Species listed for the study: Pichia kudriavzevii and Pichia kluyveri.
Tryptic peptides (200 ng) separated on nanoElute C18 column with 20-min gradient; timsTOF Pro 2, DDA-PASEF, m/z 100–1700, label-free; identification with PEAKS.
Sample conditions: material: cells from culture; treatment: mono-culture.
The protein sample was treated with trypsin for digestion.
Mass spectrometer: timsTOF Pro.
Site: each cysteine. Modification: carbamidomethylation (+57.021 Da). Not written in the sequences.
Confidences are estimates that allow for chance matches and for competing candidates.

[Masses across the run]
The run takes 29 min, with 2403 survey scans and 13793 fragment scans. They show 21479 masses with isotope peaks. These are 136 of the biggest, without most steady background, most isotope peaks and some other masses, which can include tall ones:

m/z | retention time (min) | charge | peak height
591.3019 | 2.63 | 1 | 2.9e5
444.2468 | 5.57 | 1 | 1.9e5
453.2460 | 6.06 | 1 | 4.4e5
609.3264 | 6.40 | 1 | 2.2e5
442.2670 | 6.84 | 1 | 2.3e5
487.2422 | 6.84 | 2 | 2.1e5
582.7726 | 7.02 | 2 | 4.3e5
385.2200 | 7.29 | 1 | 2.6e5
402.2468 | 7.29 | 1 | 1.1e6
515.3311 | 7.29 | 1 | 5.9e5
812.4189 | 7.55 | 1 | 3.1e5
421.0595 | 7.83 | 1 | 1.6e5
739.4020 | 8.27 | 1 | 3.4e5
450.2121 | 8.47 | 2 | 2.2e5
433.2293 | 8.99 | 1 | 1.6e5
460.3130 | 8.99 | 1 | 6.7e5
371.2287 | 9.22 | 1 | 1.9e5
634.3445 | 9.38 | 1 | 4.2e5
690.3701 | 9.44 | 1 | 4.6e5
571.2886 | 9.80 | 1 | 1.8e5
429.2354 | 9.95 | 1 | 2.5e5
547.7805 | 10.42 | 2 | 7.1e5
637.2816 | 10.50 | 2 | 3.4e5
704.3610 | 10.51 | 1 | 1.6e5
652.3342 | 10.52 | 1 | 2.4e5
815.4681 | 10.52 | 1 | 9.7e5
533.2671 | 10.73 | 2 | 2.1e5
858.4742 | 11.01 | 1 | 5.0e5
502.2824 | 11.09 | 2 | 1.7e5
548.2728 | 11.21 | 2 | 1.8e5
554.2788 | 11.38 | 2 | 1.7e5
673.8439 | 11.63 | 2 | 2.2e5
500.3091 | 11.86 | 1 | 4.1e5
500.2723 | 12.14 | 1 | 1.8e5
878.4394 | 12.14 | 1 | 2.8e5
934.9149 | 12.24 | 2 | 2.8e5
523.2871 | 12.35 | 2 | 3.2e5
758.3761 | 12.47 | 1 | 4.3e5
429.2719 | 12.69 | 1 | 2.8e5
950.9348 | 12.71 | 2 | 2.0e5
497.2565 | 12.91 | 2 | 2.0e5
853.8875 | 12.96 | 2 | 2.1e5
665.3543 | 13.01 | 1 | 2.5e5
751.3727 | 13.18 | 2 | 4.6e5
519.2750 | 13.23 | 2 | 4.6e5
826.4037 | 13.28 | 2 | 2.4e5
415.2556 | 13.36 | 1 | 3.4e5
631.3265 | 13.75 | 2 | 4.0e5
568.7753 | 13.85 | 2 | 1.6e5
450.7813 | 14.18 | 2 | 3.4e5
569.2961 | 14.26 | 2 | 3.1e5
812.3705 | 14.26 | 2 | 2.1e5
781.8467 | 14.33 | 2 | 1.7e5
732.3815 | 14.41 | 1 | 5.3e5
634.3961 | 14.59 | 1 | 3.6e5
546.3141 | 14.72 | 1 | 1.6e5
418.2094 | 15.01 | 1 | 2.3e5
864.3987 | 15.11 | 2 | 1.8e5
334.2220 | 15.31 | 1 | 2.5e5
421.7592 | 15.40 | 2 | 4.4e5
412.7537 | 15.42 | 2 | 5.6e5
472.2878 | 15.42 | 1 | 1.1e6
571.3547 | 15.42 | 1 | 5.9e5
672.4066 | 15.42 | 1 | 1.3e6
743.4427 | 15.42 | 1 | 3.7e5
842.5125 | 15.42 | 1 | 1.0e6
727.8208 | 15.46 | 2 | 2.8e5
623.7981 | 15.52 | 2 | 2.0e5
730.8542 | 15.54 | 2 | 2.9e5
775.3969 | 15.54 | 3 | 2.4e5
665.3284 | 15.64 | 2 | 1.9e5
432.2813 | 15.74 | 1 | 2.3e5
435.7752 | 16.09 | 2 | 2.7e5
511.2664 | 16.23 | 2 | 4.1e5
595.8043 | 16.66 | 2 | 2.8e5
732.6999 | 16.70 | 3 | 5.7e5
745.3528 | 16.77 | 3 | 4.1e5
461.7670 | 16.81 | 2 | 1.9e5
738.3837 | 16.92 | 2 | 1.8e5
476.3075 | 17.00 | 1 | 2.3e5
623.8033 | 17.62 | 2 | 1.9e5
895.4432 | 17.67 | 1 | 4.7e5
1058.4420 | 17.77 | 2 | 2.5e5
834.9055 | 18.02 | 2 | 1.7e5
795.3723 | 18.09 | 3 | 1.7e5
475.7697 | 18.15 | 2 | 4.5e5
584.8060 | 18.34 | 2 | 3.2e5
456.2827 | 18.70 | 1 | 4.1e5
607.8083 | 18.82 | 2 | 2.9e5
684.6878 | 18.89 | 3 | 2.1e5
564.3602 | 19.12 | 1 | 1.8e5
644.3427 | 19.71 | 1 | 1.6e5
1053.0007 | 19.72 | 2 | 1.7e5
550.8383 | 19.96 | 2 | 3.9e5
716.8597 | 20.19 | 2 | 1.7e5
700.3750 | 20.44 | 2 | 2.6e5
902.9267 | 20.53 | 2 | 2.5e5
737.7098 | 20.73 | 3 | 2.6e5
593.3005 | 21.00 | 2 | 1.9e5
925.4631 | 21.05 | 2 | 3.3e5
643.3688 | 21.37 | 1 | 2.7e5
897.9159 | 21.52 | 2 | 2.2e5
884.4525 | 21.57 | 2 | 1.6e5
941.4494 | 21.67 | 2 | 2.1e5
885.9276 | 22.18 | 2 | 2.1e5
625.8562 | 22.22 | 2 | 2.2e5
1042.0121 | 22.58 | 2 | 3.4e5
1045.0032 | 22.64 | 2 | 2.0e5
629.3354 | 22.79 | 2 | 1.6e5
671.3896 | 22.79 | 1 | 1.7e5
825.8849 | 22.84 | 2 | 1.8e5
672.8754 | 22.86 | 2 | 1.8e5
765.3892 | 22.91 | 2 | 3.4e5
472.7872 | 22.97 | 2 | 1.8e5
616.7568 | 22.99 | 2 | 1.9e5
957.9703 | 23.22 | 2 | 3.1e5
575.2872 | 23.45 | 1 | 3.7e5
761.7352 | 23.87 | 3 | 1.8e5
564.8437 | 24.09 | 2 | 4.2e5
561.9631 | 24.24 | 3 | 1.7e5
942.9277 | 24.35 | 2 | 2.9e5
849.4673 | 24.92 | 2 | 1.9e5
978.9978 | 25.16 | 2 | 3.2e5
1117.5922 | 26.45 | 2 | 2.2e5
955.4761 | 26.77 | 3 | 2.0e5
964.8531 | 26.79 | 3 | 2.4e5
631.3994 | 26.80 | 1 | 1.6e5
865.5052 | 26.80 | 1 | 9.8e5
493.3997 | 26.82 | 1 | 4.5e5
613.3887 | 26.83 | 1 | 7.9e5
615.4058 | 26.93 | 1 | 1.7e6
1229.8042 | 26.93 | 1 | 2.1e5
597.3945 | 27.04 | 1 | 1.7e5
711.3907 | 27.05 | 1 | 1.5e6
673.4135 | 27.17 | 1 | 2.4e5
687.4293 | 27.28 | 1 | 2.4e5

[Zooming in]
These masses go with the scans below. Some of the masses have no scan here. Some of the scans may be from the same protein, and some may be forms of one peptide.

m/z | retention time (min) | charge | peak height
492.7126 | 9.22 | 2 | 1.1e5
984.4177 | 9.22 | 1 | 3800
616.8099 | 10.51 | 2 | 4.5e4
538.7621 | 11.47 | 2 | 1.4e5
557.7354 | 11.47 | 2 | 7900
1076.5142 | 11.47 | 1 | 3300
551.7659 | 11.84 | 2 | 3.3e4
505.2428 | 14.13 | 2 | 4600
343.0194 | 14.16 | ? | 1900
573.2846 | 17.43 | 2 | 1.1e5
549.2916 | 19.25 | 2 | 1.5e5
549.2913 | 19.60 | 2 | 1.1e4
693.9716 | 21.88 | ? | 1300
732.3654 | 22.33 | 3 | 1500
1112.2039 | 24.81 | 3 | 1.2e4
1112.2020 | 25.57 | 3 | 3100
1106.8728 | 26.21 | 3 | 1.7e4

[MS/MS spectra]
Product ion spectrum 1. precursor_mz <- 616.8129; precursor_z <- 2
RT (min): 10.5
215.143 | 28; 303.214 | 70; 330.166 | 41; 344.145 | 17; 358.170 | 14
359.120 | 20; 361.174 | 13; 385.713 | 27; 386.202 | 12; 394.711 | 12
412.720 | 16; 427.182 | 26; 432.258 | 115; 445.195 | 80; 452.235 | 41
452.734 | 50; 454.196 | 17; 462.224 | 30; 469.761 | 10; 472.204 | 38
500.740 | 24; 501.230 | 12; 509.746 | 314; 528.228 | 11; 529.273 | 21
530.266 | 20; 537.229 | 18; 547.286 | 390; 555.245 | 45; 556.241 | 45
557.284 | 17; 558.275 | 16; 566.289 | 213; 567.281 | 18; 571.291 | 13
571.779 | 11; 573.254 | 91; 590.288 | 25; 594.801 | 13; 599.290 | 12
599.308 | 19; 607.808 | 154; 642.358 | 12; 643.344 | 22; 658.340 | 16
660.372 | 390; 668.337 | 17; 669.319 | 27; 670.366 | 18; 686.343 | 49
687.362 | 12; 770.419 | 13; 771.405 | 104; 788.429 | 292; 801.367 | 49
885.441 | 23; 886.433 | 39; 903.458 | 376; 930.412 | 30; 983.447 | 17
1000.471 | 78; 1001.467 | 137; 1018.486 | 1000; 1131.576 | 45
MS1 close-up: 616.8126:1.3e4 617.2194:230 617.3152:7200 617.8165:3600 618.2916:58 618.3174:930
Matches:
1) TLDDQIDEKR	very high
Source protein: Lysophospholipase (C5L36_0E02900, A0A099P3G1)
Identified fragments: 303.214 y2; 432.258 y3; 547.286 y4; 660.372 y5; 788.429 y6; 903.458 y7; 452.235 y7(2+); 1018.486 y8; 509.746 y8(2+); 1131.576 y9; 566.289 y9(2+); 215.143 b2; 330.166 b3; 445.195 b4; 573.254 b5; 686.343 b6; 801.367 b7; 930.412 b8; 529.273 y4-H2O; 642.358 y5-H2O; 643.344 y5-NH3; 770.419 y6-H2O; 771.405 y6-NH3; 385.713 y6-H2O(2+); 386.202 y6-NH3(2+); 885.441 y7-H2O; 886.433 y7-NH3; 1000.471 y8-H2O; 1001.467 y8-NH3; 500.740 y8-H2O(2+); 501.230 y8-NH3(2+); 557.284 y9-H2O(2+); 427.182 b4-H2O; 555.245 b5-H2O; 669.319 b6-NH3; 658.340 a6; 607.808 precursor-H2O(2+); 344.145 int(LDD); 359.120 int(DDQ); 472.204 int(LDDQ)

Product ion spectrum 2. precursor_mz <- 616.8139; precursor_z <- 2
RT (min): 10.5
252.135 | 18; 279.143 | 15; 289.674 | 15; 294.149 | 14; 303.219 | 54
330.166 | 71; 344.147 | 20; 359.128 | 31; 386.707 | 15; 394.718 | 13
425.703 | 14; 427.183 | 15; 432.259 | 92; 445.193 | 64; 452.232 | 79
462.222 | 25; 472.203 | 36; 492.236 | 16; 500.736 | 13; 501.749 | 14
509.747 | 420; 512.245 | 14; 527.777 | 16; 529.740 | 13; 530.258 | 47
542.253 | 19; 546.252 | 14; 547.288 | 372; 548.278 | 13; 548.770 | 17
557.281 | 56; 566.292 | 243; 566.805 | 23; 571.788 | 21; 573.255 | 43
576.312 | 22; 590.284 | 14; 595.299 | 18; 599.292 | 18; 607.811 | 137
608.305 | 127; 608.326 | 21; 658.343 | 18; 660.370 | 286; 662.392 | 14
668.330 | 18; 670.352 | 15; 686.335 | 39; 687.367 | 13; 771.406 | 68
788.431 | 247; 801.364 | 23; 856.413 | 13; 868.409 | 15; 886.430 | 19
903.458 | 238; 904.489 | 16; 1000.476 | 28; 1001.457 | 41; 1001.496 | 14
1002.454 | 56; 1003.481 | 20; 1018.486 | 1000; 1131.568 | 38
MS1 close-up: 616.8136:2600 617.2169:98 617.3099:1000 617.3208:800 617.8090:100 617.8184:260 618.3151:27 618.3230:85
Same precursor as scan 1 and at about the same time. The peaks in common include that scan's y5, y6, y7, y7(2+), y8, y8(2+), y9 and y9(2+).
Matches:
1) TLDDQIDEKR	very high
Source protein: Lysophospholipase (C5L36_0E02900, A0A099P3G1)
Identified fragments: 303.219 y2; 432.259 y3; 547.288 y4; 660.370 y5; 788.431 y6; 394.718 y6(2+); 903.458 y7; 452.232 y7(2+); 1018.486 y8; 509.747 y8(2+); 1131.568 y9; 566.292 y9(2+); 330.166 b3; 445.193 b4; 573.255 b5; 686.335 b6; 801.364 b7; 530.258 y4-NH3; 771.406 y6-NH3; 886.430 y7-NH3; 1000.476 y8-H2O; 1001.457 y8-NH3; 500.736 y8-H2O(2+); 557.281 y9-H2O(2+); 427.183 b4-H2O; 668.330 b6-H2O; 658.343 a6; 607.811 precursor-H2O(2+); 608.305 precursor-NH3(2+); 344.147 int(LDD); 472.203 int(LDDQ)

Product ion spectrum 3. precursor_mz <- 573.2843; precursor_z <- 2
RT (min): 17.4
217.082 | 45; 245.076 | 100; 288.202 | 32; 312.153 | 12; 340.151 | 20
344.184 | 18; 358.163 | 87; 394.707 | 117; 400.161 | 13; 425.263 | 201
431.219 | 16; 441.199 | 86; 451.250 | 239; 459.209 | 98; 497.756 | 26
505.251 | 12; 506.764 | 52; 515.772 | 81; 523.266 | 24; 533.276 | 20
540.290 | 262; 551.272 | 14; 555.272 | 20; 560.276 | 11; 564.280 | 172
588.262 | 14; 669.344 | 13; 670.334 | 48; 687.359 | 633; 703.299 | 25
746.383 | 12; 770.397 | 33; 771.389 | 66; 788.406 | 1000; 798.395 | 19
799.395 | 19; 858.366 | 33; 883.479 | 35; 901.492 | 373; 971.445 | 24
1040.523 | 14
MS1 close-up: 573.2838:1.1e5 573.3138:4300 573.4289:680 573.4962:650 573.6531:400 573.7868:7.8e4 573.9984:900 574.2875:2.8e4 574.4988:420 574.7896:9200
Matches:
1) DELTFDHLR	very high
Source protein: Lysophospholipase (C5L36_0E02900, A0A099P3G1)
Identified fragments: 288.202 y2; 425.263 y3; 540.290 y4; 687.359 y5; 344.184 y5(2+); 788.406 y6; 394.707 y6(2+); 901.492 y7; 451.250 y7(2+); 515.772 y8(2+); 245.076 b2; 358.163 b3; 459.209 b4; 858.366 b7; 971.445 b8; 523.266 y4-NH3; 669.344 y5-H2O; 670.334 y5-NH3; 770.397 y6-H2O; 883.479 y7-H2O; 506.764 y8-H2O(2+); 340.151 b3-H2O; 441.199 b4-H2O; 588.262 b5-H2O; 703.299 b6-H2O; 217.082 a2; 564.280 precursor-H2O(2+); 400.161 int(FDH)

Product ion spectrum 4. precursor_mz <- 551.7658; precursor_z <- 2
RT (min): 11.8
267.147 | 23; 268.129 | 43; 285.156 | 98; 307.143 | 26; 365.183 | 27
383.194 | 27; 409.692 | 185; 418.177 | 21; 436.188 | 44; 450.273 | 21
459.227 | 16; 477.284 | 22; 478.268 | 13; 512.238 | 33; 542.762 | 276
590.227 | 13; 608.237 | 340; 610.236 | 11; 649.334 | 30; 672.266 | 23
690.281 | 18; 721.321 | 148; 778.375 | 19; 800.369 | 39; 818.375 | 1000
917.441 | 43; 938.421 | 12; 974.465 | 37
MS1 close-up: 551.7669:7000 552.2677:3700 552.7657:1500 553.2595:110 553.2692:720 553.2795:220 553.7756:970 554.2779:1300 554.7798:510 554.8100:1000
Matches:
1) QGVPIGDECK	very high
Source protein: Lysophospholipase (C5L36_0E02900, A0A099P3G1)
Identified fragments: 307.143 y2; 436.188 y3; 608.237 y5; 721.321 y6; 818.375 y7; 409.692 y7(2+); 917.441 y8; 459.227 y8(2+); 974.465 y9; 285.156 b3; 418.177 y3-H2O; 590.227 y5-H2O; 800.369 y7-H2O; 267.147 b3-H2O; 268.129 b3-NH3; 365.183 b4-NH3; 477.284 b5-H2O; 478.268 b5-NH3; 649.334 b7-H2O; 778.375 b8-H2O; 542.762 precursor-H2O(2+); 383.194 int(PIGD); 512.238 int(PIGDE); 672.266 int(PIGDEC)

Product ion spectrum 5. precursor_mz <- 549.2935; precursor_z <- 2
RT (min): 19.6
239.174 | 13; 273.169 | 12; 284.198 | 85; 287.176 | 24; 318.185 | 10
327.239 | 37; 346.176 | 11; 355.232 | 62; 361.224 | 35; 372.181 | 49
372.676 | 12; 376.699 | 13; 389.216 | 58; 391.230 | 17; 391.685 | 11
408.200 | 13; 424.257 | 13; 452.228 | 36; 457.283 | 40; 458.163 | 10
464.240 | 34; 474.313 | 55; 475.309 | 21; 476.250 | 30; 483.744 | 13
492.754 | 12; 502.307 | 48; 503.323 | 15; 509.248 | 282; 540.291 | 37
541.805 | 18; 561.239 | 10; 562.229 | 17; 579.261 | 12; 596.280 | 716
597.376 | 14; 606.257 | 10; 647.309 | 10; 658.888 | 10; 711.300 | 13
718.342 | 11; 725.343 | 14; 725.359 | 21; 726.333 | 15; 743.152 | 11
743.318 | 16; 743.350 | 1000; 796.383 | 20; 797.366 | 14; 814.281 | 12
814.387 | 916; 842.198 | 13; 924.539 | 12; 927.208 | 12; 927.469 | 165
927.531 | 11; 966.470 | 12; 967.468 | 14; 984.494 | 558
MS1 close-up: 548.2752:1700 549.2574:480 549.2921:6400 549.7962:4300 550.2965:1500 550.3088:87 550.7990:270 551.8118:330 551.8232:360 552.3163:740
Matches:
1) IGLAFSGGGYR	very high
Source protein: Lysophospholipase (C5L36_0E02900, A0A099P3G1)
Identified fragments: 452.228 y4; 509.248 y5; 596.280 y6; 743.350 y7; 372.181 y7(2+); 814.387 y8; 927.469 y9; 464.240 y9(2+); 984.494 y10; 492.754 y10(2+); 284.198 b3; 355.232 b4; 502.307 b5; 579.261 y6-NH3; 725.343 y7-H2O; 796.383 y8-H2O; 797.366 y8-NH3; 967.468 y10-NH3; 483.744 y10-H2O(2+); 327.239 a4; 474.313 a5; 540.291 precursor-H2O(2+)

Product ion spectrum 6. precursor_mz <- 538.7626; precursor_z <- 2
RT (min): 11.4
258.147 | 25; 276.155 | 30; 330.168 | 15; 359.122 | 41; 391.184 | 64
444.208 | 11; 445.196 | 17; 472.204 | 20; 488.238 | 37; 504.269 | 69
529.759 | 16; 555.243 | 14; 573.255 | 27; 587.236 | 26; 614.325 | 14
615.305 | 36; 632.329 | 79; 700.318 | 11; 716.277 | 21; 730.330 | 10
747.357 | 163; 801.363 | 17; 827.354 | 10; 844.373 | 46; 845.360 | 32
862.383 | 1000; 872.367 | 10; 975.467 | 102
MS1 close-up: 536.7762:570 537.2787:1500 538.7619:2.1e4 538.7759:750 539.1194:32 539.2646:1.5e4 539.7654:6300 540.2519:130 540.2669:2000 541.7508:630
Relative to scan 1, the neutral mass is about 156.10 Da lighter. Recurring here: that scan's b3, b4, b5 and b7. Moved by the same mass: scan 1's y3 to 276.155 (y2 here), y4 to 391.184 (y3 here), y5 to 504.269 (y4 here), y6 to 632.329 (y5 here), y7 to 747.357 (y6 here).
Matches:
1) TLDDQIDEK	very high
Source protein: Lysophospholipase (C5L36_0E02900, A0A099P3G1)
Identified fragments: 276.155 y2; 391.184 y3; 504.269 y4; 632.329 y5; 747.357 y6; 862.383 y7; 975.467 y8; 488.238 y8(2+); 330.168 b3; 445.196 b4; 573.255 b5; 801.363 b7; 258.147 y2-H2O; 615.305 y5-NH3; 730.330 y6-NH3; 844.373 y7-H2O; 845.360 y7-NH3; 555.243 b5-H2O; 529.759 precursor-H2O(2+); 359.122 int(DDQ); 472.204 int(LDDQ)

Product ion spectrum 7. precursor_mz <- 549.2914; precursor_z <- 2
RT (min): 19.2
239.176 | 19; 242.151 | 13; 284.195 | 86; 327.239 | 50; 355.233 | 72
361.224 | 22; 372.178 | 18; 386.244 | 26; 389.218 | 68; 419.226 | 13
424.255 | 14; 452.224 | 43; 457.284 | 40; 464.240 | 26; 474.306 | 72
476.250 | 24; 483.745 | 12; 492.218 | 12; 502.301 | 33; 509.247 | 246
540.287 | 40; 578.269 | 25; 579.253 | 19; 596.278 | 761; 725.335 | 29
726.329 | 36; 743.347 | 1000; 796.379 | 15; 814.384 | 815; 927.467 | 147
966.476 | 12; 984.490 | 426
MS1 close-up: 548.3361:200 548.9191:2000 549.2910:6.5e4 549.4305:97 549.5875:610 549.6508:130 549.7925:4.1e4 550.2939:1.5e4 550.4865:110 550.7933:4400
Same precursor as scan 5 and at about the same time. Shared peaks include scan 5's y5, y6, y7, y7(2+), y8, y9, y9(2+) and y10.
Matches:
1) IGLAFSGGGYR	very high
Source protein: Lysophospholipase (C5L36_0E02900, A0A099P3G1)
Identified fragments: 452.224 y4; 509.247 y5; 596.278 y6; 743.347 y7; 372.178 y7(2+); 814.384 y8; 927.467 y9; 464.240 y9(2+); 984.490 y10; 284.195 b3; 355.233 b4; 502.301 b5; 492.218 y5-NH3; 578.269 y6-H2O; 579.253 y6-NH3; 725.335 y7-H2O; 796.379 y8-H2O; 966.476 y10-H2O; 483.745 y10-H2O(2+); 327.239 a4; 474.306 a5; 540.287 precursor-H2O(2+); 242.151 int(GLA); 389.218 int(GLAF); 419.226 int(LAFS)

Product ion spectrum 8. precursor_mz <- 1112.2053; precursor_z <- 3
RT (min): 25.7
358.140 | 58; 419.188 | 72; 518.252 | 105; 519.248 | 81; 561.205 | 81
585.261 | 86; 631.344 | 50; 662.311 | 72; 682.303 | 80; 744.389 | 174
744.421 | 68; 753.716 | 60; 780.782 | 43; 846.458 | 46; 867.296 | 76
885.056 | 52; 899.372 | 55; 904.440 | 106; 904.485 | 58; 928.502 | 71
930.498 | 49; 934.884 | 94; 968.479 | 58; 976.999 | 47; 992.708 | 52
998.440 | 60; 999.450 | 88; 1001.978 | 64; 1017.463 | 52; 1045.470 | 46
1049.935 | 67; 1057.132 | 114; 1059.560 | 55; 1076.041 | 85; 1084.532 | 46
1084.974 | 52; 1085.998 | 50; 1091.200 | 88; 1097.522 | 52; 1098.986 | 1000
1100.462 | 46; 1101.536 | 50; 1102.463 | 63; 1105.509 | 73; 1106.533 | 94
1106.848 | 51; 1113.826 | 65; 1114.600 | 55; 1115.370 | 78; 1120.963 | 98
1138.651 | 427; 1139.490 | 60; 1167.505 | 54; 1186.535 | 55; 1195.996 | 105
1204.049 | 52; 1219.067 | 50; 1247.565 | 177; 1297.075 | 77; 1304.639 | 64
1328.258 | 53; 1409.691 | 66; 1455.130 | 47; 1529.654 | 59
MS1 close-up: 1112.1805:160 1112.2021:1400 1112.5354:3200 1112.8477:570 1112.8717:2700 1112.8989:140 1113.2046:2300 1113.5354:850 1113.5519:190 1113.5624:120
Matches:
1) NM(ox)ISDHDLNLVDGGEDNQNVPLSPLLVEDR	high
Source protein: Lysophospholipase (C5L36_0E02900, A0A099P3G1)
Identified fragments: 419.188 y3; 518.252 y4; 631.344 y5; 744.421 y6; 928.502 y8; 1138.651 y10; 585.261 b10(2+); 1098.986 b20(2+); 1204.049 b22(2+); 1247.565 b23(2+); 358.140 b3-NH3; 1106.533 precursor-NH3(3+)

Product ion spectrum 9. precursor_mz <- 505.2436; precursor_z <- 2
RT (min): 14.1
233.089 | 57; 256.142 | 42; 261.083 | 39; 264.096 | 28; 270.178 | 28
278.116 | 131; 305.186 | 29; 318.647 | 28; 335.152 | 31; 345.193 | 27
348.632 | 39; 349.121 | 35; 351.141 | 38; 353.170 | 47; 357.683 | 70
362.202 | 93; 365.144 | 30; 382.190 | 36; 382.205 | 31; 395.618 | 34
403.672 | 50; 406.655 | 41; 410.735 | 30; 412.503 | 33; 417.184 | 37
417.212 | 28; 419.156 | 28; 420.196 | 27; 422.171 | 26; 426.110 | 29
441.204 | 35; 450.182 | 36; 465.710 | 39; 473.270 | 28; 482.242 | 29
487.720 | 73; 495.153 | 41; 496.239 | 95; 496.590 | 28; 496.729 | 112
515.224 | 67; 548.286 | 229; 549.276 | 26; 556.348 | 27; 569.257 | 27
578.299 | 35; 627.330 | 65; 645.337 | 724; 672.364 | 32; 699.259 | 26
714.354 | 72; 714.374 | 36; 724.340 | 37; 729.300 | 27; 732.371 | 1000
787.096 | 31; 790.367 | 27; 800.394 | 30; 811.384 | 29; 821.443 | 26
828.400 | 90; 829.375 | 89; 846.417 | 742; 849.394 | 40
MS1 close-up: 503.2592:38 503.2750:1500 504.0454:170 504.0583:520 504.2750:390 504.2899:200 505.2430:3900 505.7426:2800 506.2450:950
Matches:
1) YNSPWGSAK	very high
Source protein: Lysophospholipase (C5L36_0E02900, A0A099P3G1)
Identified fragments: 305.186 y3; 362.202 y4; 548.286 y5; 645.337 y6; 732.371 y7; 846.417 y8; 278.116 b2; 365.144 b3; 627.330 y6-H2O; 714.354 y7-H2O; 357.683 y7-H2O(2+); 828.400 y8-H2O; 829.375 y8-NH3; 261.083 b2-NH3; 496.239 precursor-H2O(2+); 496.729 precursor-NH3(2+)

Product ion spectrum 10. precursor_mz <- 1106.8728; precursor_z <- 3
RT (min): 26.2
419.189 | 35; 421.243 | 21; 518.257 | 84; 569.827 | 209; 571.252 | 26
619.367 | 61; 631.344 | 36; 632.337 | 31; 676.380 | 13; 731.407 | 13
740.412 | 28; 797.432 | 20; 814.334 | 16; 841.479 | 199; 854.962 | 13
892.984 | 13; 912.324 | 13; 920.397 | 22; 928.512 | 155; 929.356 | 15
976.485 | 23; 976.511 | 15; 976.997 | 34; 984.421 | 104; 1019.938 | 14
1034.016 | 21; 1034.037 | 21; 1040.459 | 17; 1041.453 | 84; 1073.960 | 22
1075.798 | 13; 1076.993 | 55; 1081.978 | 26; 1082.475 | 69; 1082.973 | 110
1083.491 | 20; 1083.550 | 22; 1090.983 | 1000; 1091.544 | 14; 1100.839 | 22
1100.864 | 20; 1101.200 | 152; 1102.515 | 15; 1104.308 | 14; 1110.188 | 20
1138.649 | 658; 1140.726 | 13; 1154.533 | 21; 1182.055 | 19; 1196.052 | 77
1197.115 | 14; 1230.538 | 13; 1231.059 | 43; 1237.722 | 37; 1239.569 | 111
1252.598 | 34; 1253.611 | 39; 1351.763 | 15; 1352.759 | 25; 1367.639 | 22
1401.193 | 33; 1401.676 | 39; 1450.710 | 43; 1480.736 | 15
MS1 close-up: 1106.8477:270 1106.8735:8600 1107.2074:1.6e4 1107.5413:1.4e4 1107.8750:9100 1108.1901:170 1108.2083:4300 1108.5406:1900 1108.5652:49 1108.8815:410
Compared with scan 8, this peptide measures about 16.00 Da lighter. Shared peaks include scan 8's y3, y4, y5, y8 and y10. Shifted by that mass, divided by the ion's charge: that scan's b20(2+) to 1090.983, b22(2+) to 1196.052, b23(2+) to 1239.569.
Matches:
1) NMISDHDLNLVDGGEDNQNVPLSPLLVEDR	very high
Source protein: Lysophospholipase (C5L36_0E02900, A0A099P3G1)
Identified fragments: 419.189 y3; 518.257 y4; 631.344 y5; 841.479 y7; 421.243 y7(2+); 928.512 y8; 1138.649 y10; 569.827 y10(2+); 1237.722 y11; 619.367 y11(2+); 1351.763 y12; 676.380 y12(2+); 740.412 y13(2+); 797.432 y14(2+); 854.962 y15(2+); 976.485 y18(2+); 1034.016 y19(2+); 1083.550 y20(2+); 1197.115 y22(2+); 1480.736 y27(2+); 1040.459 b9; 1252.598 b11; 1367.639 b12; 920.397 b17(2+); 984.421 b18(2+); 1041.453 b19(2+); 1090.983 b20(2+); 1196.052 b22(2+); 1239.569 b23(2+); 1401.193 b26(2+); 1450.710 b27(2+); 731.407 y13-H2O(2+); 1081.978 b20-H2O(2+); 1082.475 b20-NH3(2+); 1230.538 b23-H2O(2+); 1231.059 b23-NH3(2+); 1100.864 precursor-H2O(3+); 1101.200 precursor-NH3(3+); 1082.973 b20-NH3(2+) isotope; 1253.611 b11 isotope

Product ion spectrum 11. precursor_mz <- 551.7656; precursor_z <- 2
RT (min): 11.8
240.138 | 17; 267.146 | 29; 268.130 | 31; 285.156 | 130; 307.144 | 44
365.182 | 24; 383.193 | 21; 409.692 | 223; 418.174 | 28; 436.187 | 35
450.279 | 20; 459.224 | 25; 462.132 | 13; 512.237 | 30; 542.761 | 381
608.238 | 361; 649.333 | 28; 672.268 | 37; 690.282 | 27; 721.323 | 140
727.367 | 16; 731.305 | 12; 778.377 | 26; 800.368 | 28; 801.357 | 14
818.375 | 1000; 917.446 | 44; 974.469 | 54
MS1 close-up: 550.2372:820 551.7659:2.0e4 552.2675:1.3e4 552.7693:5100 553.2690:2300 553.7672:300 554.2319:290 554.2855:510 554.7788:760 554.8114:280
Same precursor as scan 4 and at about the same time. Recurring here: scan 4's y3, y5, y6, y7, y7(2+), y8, y8(2+) and y9.
Matches:
1) QGVPIGDECK	very high
Source protein: Lysophospholipase (C5L36_0E02900, A0A099P3G1)
Identified fragments: 307.144 y2; 436.187 y3; 608.238 y5; 721.323 y6; 818.375 y7; 409.692 y7(2+); 917.446 y8; 459.224 y8(2+); 974.469 y9; 285.156 b3; 418.174 y3-H2O; 800.368 y7-H2O; 801.357 y7-NH3; 267.146 b3-H2O; 268.130 b3-NH3; 365.182 b4-NH3; 649.333 b7-H2O; 778.377 b8-H2O; 542.761 precursor-H2O(2+); 383.193 int(PIGD); 462.132 int(GDEC); 512.237 int(PIGDE); 672.268 int(PIGDEC)

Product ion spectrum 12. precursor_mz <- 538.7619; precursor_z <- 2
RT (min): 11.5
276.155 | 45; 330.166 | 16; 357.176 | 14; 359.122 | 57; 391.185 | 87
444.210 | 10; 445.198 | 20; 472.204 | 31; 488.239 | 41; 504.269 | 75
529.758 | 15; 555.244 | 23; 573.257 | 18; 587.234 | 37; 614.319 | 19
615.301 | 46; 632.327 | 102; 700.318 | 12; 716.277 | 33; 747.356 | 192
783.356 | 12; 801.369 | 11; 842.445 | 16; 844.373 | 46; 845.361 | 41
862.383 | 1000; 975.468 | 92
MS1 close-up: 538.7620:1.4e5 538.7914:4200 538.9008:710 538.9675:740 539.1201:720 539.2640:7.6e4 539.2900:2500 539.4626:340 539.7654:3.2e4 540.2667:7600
The same precursor as scan 6 and at about the same time. Recurring here: scan 6's y2, y3, y4, y5, y6, y7, y8 and y8(2+).
Matches:
1) TLDDQIDEK	very high
Source protein: Lysophospholipase (C5L36_0E02900, A0A099P3G1)
Identified fragments: 276.155 y2; 391.185 y3; 504.269 y4; 632.327 y5; 747.356 y6; 862.383 y7; 975.468 y8; 488.239 y8(2+); 330.166 b3; 445.198 b4; 573.257 b5; 801.369 b7; 614.319 y5-H2O; 615.301 y5-NH3; 844.373 y7-H2O; 845.361 y7-NH3; 555.244 b5-H2O; 783.356 b7-H2O; 529.758 precursor-H2O(2+); 357.176 int(DQI); 359.122 int(DDQ); 472.204 int(LDDQ)

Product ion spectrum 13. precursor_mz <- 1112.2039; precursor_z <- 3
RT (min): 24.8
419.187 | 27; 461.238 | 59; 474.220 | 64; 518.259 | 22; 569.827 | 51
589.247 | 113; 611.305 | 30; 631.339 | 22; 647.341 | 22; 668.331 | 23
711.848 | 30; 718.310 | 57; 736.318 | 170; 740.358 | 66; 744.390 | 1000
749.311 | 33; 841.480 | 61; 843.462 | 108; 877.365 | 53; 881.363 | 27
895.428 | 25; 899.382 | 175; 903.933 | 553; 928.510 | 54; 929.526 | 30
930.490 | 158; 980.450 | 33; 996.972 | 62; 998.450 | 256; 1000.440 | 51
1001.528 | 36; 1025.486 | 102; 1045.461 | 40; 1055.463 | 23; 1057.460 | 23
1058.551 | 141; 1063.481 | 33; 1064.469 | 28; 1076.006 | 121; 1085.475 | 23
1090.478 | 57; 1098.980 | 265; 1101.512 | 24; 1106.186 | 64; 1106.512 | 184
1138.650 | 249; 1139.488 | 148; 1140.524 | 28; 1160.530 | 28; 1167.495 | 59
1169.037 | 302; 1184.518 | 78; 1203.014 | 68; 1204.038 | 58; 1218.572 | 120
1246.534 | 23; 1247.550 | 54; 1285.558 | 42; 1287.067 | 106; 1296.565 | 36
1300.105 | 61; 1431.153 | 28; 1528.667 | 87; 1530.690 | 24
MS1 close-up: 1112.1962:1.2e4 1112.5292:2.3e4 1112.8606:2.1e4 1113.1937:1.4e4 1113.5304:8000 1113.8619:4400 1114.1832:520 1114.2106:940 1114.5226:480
Same precursor as scan 8. Recurring here: that scan's b20(2+), b22(2+), b23(2+), y3, y4, y5, y8 and y10.
Matches:
1) NM(ox)ISDHDLNLVDGGEDNQNVPLSPLLVEDR	low
Source protein: Lysophospholipase (C5L36_0E02900, A0A099P3G1), if the peptide is right
Identified fragments: 419.187 y3; 518.259 y4; 631.339 y5; 841.480 y7; 928.510 y8; 1138.650 y10; 569.827 y10(2+); 1098.980 b20(2+); 1204.038 b22(2+); 1247.550 b23(2+); 1025.486 y19-NH3(2+); 1090.478 b20-NH3(2+); 1287.067 b24-H2O(2+); 1106.186 precursor-H2O(3+); 1106.512 precursor-NH3(3+)
Probable co-eluting peptide: GSTDIDFYVGETGWPTEGSNYGASVPSVENAK (3+), giving 461.238 y4; 474.220 b5; 589.247 b6; 736.318 b7; 744.390 y7; 843.462 y8; 899.382 b8; 930.490 y9; 998.450 b9; 1001.528 y10; 1055.463 b10; 1058.551 y11; 1184.518 b11; 1285.558 b12; 1528.667 b14

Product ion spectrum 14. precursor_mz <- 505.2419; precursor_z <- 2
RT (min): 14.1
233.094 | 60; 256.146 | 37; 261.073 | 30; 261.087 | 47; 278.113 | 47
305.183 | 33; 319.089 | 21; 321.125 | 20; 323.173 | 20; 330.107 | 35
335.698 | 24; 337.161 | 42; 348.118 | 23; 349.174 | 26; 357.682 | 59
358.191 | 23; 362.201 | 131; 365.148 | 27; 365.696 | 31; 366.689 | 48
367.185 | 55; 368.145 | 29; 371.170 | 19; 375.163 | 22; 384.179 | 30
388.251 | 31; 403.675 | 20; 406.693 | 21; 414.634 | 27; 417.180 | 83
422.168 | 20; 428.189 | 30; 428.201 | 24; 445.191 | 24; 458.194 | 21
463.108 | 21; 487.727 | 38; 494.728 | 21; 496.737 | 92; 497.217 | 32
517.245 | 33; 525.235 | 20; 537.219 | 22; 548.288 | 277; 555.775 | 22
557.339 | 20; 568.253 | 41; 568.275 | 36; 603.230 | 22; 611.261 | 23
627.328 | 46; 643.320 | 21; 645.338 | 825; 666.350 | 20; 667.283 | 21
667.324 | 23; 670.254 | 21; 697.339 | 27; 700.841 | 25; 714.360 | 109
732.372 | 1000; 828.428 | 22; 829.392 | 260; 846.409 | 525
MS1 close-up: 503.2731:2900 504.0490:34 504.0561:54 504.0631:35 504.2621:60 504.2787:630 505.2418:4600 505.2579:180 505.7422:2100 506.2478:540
Same precursor as scan 9 and at about the same time. The peaks in common include that scan's b2, b3, y3, y4, y5, y6, y7 and y8.
Matches:
1) YNSPWGSAK	very high
Source protein: Lysophospholipase (C5L36_0E02900, A0A099P3G1)
Identified fragments: 305.183 y3; 362.201 y4; 548.288 y5; 645.338 y6; 323.173 y6(2+); 732.372 y7; 366.689 y7(2+); 846.409 y8; 278.113 b2; 365.148 b3; 627.328 y6-H2O; 714.360 y7-H2O; 357.682 y7-H2O(2+); 829.392 y8-NH3; 261.087 b2-NH3; 348.118 b3-NH3; 496.737 precursor-NH3(2+); 371.170 int(SPW)

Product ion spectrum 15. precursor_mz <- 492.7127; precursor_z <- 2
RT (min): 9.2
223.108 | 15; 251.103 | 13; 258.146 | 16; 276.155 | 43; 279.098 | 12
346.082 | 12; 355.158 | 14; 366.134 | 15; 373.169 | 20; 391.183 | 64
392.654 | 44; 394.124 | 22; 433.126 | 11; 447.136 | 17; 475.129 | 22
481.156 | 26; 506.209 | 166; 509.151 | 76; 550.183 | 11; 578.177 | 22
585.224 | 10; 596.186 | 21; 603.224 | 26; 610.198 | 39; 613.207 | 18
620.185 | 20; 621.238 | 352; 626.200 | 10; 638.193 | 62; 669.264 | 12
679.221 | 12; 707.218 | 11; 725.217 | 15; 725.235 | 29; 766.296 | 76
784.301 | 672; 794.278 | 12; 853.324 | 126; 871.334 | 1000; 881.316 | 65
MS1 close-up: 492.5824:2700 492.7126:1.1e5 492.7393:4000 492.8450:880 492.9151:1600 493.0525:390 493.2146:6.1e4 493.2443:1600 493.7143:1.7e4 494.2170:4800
Matches:
1) LSYDDDEK	very high
Source protein: Lysophospholipase (C5L36_0E02900, A0A099P3G1)
Identified fragments: 276.155 y2; 391.183 y3; 506.209 y4; 621.238 y5; 784.301 y6; 392.654 y6(2+); 871.334 y7; 258.146 y2-H2O; 373.169 y3-H2O; 603.224 y5-H2O; 766.296 y6-H2O; 853.324 y7-H2O; 223.108 int(SY-CO); 251.103 int(SY); 279.098 int(YD); 394.124 int(YDD); 475.129 int(DDDE); 481.156 int(SYDD); 509.151 int(YDDD)

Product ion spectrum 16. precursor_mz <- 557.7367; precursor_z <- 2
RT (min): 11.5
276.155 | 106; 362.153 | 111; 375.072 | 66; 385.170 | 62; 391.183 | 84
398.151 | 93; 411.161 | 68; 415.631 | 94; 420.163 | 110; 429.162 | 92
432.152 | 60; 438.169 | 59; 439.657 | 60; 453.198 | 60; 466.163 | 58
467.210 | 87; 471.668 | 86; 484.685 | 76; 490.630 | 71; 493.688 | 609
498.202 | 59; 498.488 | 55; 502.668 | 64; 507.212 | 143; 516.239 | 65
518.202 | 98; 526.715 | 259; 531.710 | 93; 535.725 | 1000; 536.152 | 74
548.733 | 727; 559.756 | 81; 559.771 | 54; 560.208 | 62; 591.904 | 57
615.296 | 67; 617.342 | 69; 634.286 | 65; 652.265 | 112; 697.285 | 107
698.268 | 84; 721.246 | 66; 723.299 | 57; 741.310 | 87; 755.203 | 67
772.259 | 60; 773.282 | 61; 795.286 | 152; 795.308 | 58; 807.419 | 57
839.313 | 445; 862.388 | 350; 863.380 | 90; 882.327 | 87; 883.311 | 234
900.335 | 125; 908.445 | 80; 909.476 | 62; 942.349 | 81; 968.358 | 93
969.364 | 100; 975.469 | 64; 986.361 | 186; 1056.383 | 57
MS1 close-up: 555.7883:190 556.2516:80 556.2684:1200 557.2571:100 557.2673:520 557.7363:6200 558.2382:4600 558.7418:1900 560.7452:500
Relative to scan 6, this peptide measures about 37.95 Da heavier. Shared peaks include that scan's y2 and y3. Moved by the same mass, divided by the ion's charge: scan 6's b7 to 839.313, y7 to 900.335, y8(2+) to 507.212.
Matches:
1) TLDDQIDEK with a calcium ion in place of two protons (+37.947 Da); the site is not settled	high
Source protein: Lysophospholipase (C5L36_0E02900, A0A099P3G1)
Identified fragments: 276.155 y2; 391.183 y3; 900.335 y7; 507.212 y8(2+); 839.313 b7; 968.358 b8; 615.296 y5-NH3; 882.327 y7-H2O; 883.311 y7-NH3; 498.202 y8-H2O(2+); 548.733 precursor-H2O(2+); 969.364 b8 isotope

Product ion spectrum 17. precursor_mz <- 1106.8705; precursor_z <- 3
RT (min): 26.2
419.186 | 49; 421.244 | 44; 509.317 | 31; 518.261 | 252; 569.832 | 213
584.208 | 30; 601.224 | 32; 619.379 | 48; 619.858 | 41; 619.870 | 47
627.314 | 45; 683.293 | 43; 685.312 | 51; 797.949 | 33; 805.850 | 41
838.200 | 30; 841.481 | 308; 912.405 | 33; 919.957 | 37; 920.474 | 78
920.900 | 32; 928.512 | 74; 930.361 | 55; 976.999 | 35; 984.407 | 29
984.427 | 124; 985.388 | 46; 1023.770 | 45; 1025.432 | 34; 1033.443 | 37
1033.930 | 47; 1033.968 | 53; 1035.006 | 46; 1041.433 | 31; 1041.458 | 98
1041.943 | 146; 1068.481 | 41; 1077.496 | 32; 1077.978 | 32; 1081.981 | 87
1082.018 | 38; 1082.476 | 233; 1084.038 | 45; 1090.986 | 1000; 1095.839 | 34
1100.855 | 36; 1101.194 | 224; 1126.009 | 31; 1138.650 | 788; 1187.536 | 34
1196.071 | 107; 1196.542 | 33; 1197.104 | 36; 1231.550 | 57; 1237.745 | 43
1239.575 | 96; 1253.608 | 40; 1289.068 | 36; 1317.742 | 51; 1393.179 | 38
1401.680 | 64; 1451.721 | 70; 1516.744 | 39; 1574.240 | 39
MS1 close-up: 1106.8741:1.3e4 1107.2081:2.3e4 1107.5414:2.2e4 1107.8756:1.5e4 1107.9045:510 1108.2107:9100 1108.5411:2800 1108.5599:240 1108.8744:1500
The same precursor as scan 10 and at about the same time. The peaks in common include scan 10's y3, y4, y7, y7(2+), y8, y10, y10(2+) and y22(2+).
Matches:
1) NMISDHDLNLVDGGEDNQNVPLSPLLVEDR	high
Source protein: Lysophospholipase (C5L36_0E02900, A0A099P3G1)
Identified fragments: 419.186 y3; 518.261 y4; 841.481 y7; 421.244 y7(2+); 928.512 y8; 1138.650 y10; 569.832 y10(2+); 1197.104 y22(2+); 805.850 b15(2+); 984.427 b18(2+); 1041.433 b19(2+); 1090.986 b20(2+); 1196.071 b22(2+); 1239.575 b23(2+); 1081.981 b20-H2O(2+); 1082.476 b20-NH3(2+); 1187.536 b22-NH3(2+); 1100.855 precursor-H2O(3+); 1101.194 precursor-NH3(3+)

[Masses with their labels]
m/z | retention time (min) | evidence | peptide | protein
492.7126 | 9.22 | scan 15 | LSYDDDEK | Lysophospholipase (A0A099P3G1)
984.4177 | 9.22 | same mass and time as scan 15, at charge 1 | LSYDDDEK | Lysophospholipase (A0A099P3G1)
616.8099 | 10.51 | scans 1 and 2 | TLDDQIDEKR | Lysophospholipase (A0A099P3G1)
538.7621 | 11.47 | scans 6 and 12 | TLDDQIDEK | Lysophospholipase (A0A099P3G1)
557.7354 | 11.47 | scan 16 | TLDDQIDEK and a calcium ion in place of two protons (+37.947 Da), position not fixed by the fragments | Lysophospholipase (A0A099P3G1)
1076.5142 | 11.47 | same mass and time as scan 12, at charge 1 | TLDDQIDEK | Lysophospholipase (A0A099P3G1)
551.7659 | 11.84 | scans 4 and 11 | QGVPIGDECK | Lysophospholipase (A0A099P3G1)
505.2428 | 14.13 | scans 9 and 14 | YNSPWGSAK | Lysophospholipase (A0A099P3G1)
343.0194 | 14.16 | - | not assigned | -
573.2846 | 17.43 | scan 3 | DELTFDHLR | Lysophospholipase (A0A099P3G1)
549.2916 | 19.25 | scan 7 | IGLAFSGGGYR | Lysophospholipase (A0A099P3G1)
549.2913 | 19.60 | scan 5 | IGLAFSGGGYR | Lysophospholipase (A0A099P3G1)
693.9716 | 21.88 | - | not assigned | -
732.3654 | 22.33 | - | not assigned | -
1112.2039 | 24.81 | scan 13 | NM(ox)ISDHDLNLVDGGEDNQNVPLSPLLVEDR (uncertain) | Lysophospholipase (A0A099P3G1), if the peptide is right
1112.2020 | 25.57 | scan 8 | NM(ox)ISDHDLNLVDGGEDNQNVPLSPLLVEDR | Lysophospholipase (A0A099P3G1)
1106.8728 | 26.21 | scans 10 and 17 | NMISDHDLNLVDGGEDNQNVPLSPLLVEDR | Lysophospholipase (A0A099P3G1)

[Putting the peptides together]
- Scans 1, 2, 3, 4, 5, 6, 7, 8, 9, 10, 11, 12, 14, 15, 16 and 17: 8 peptides of Lysophospholipase (C5L36_0E02900, A0A099P3G1). These scans cover residues 65-73, 102-112, 203-212, 382-420, 524-531 and 569-578 of its 677 residues. Scan 13 may belong here too.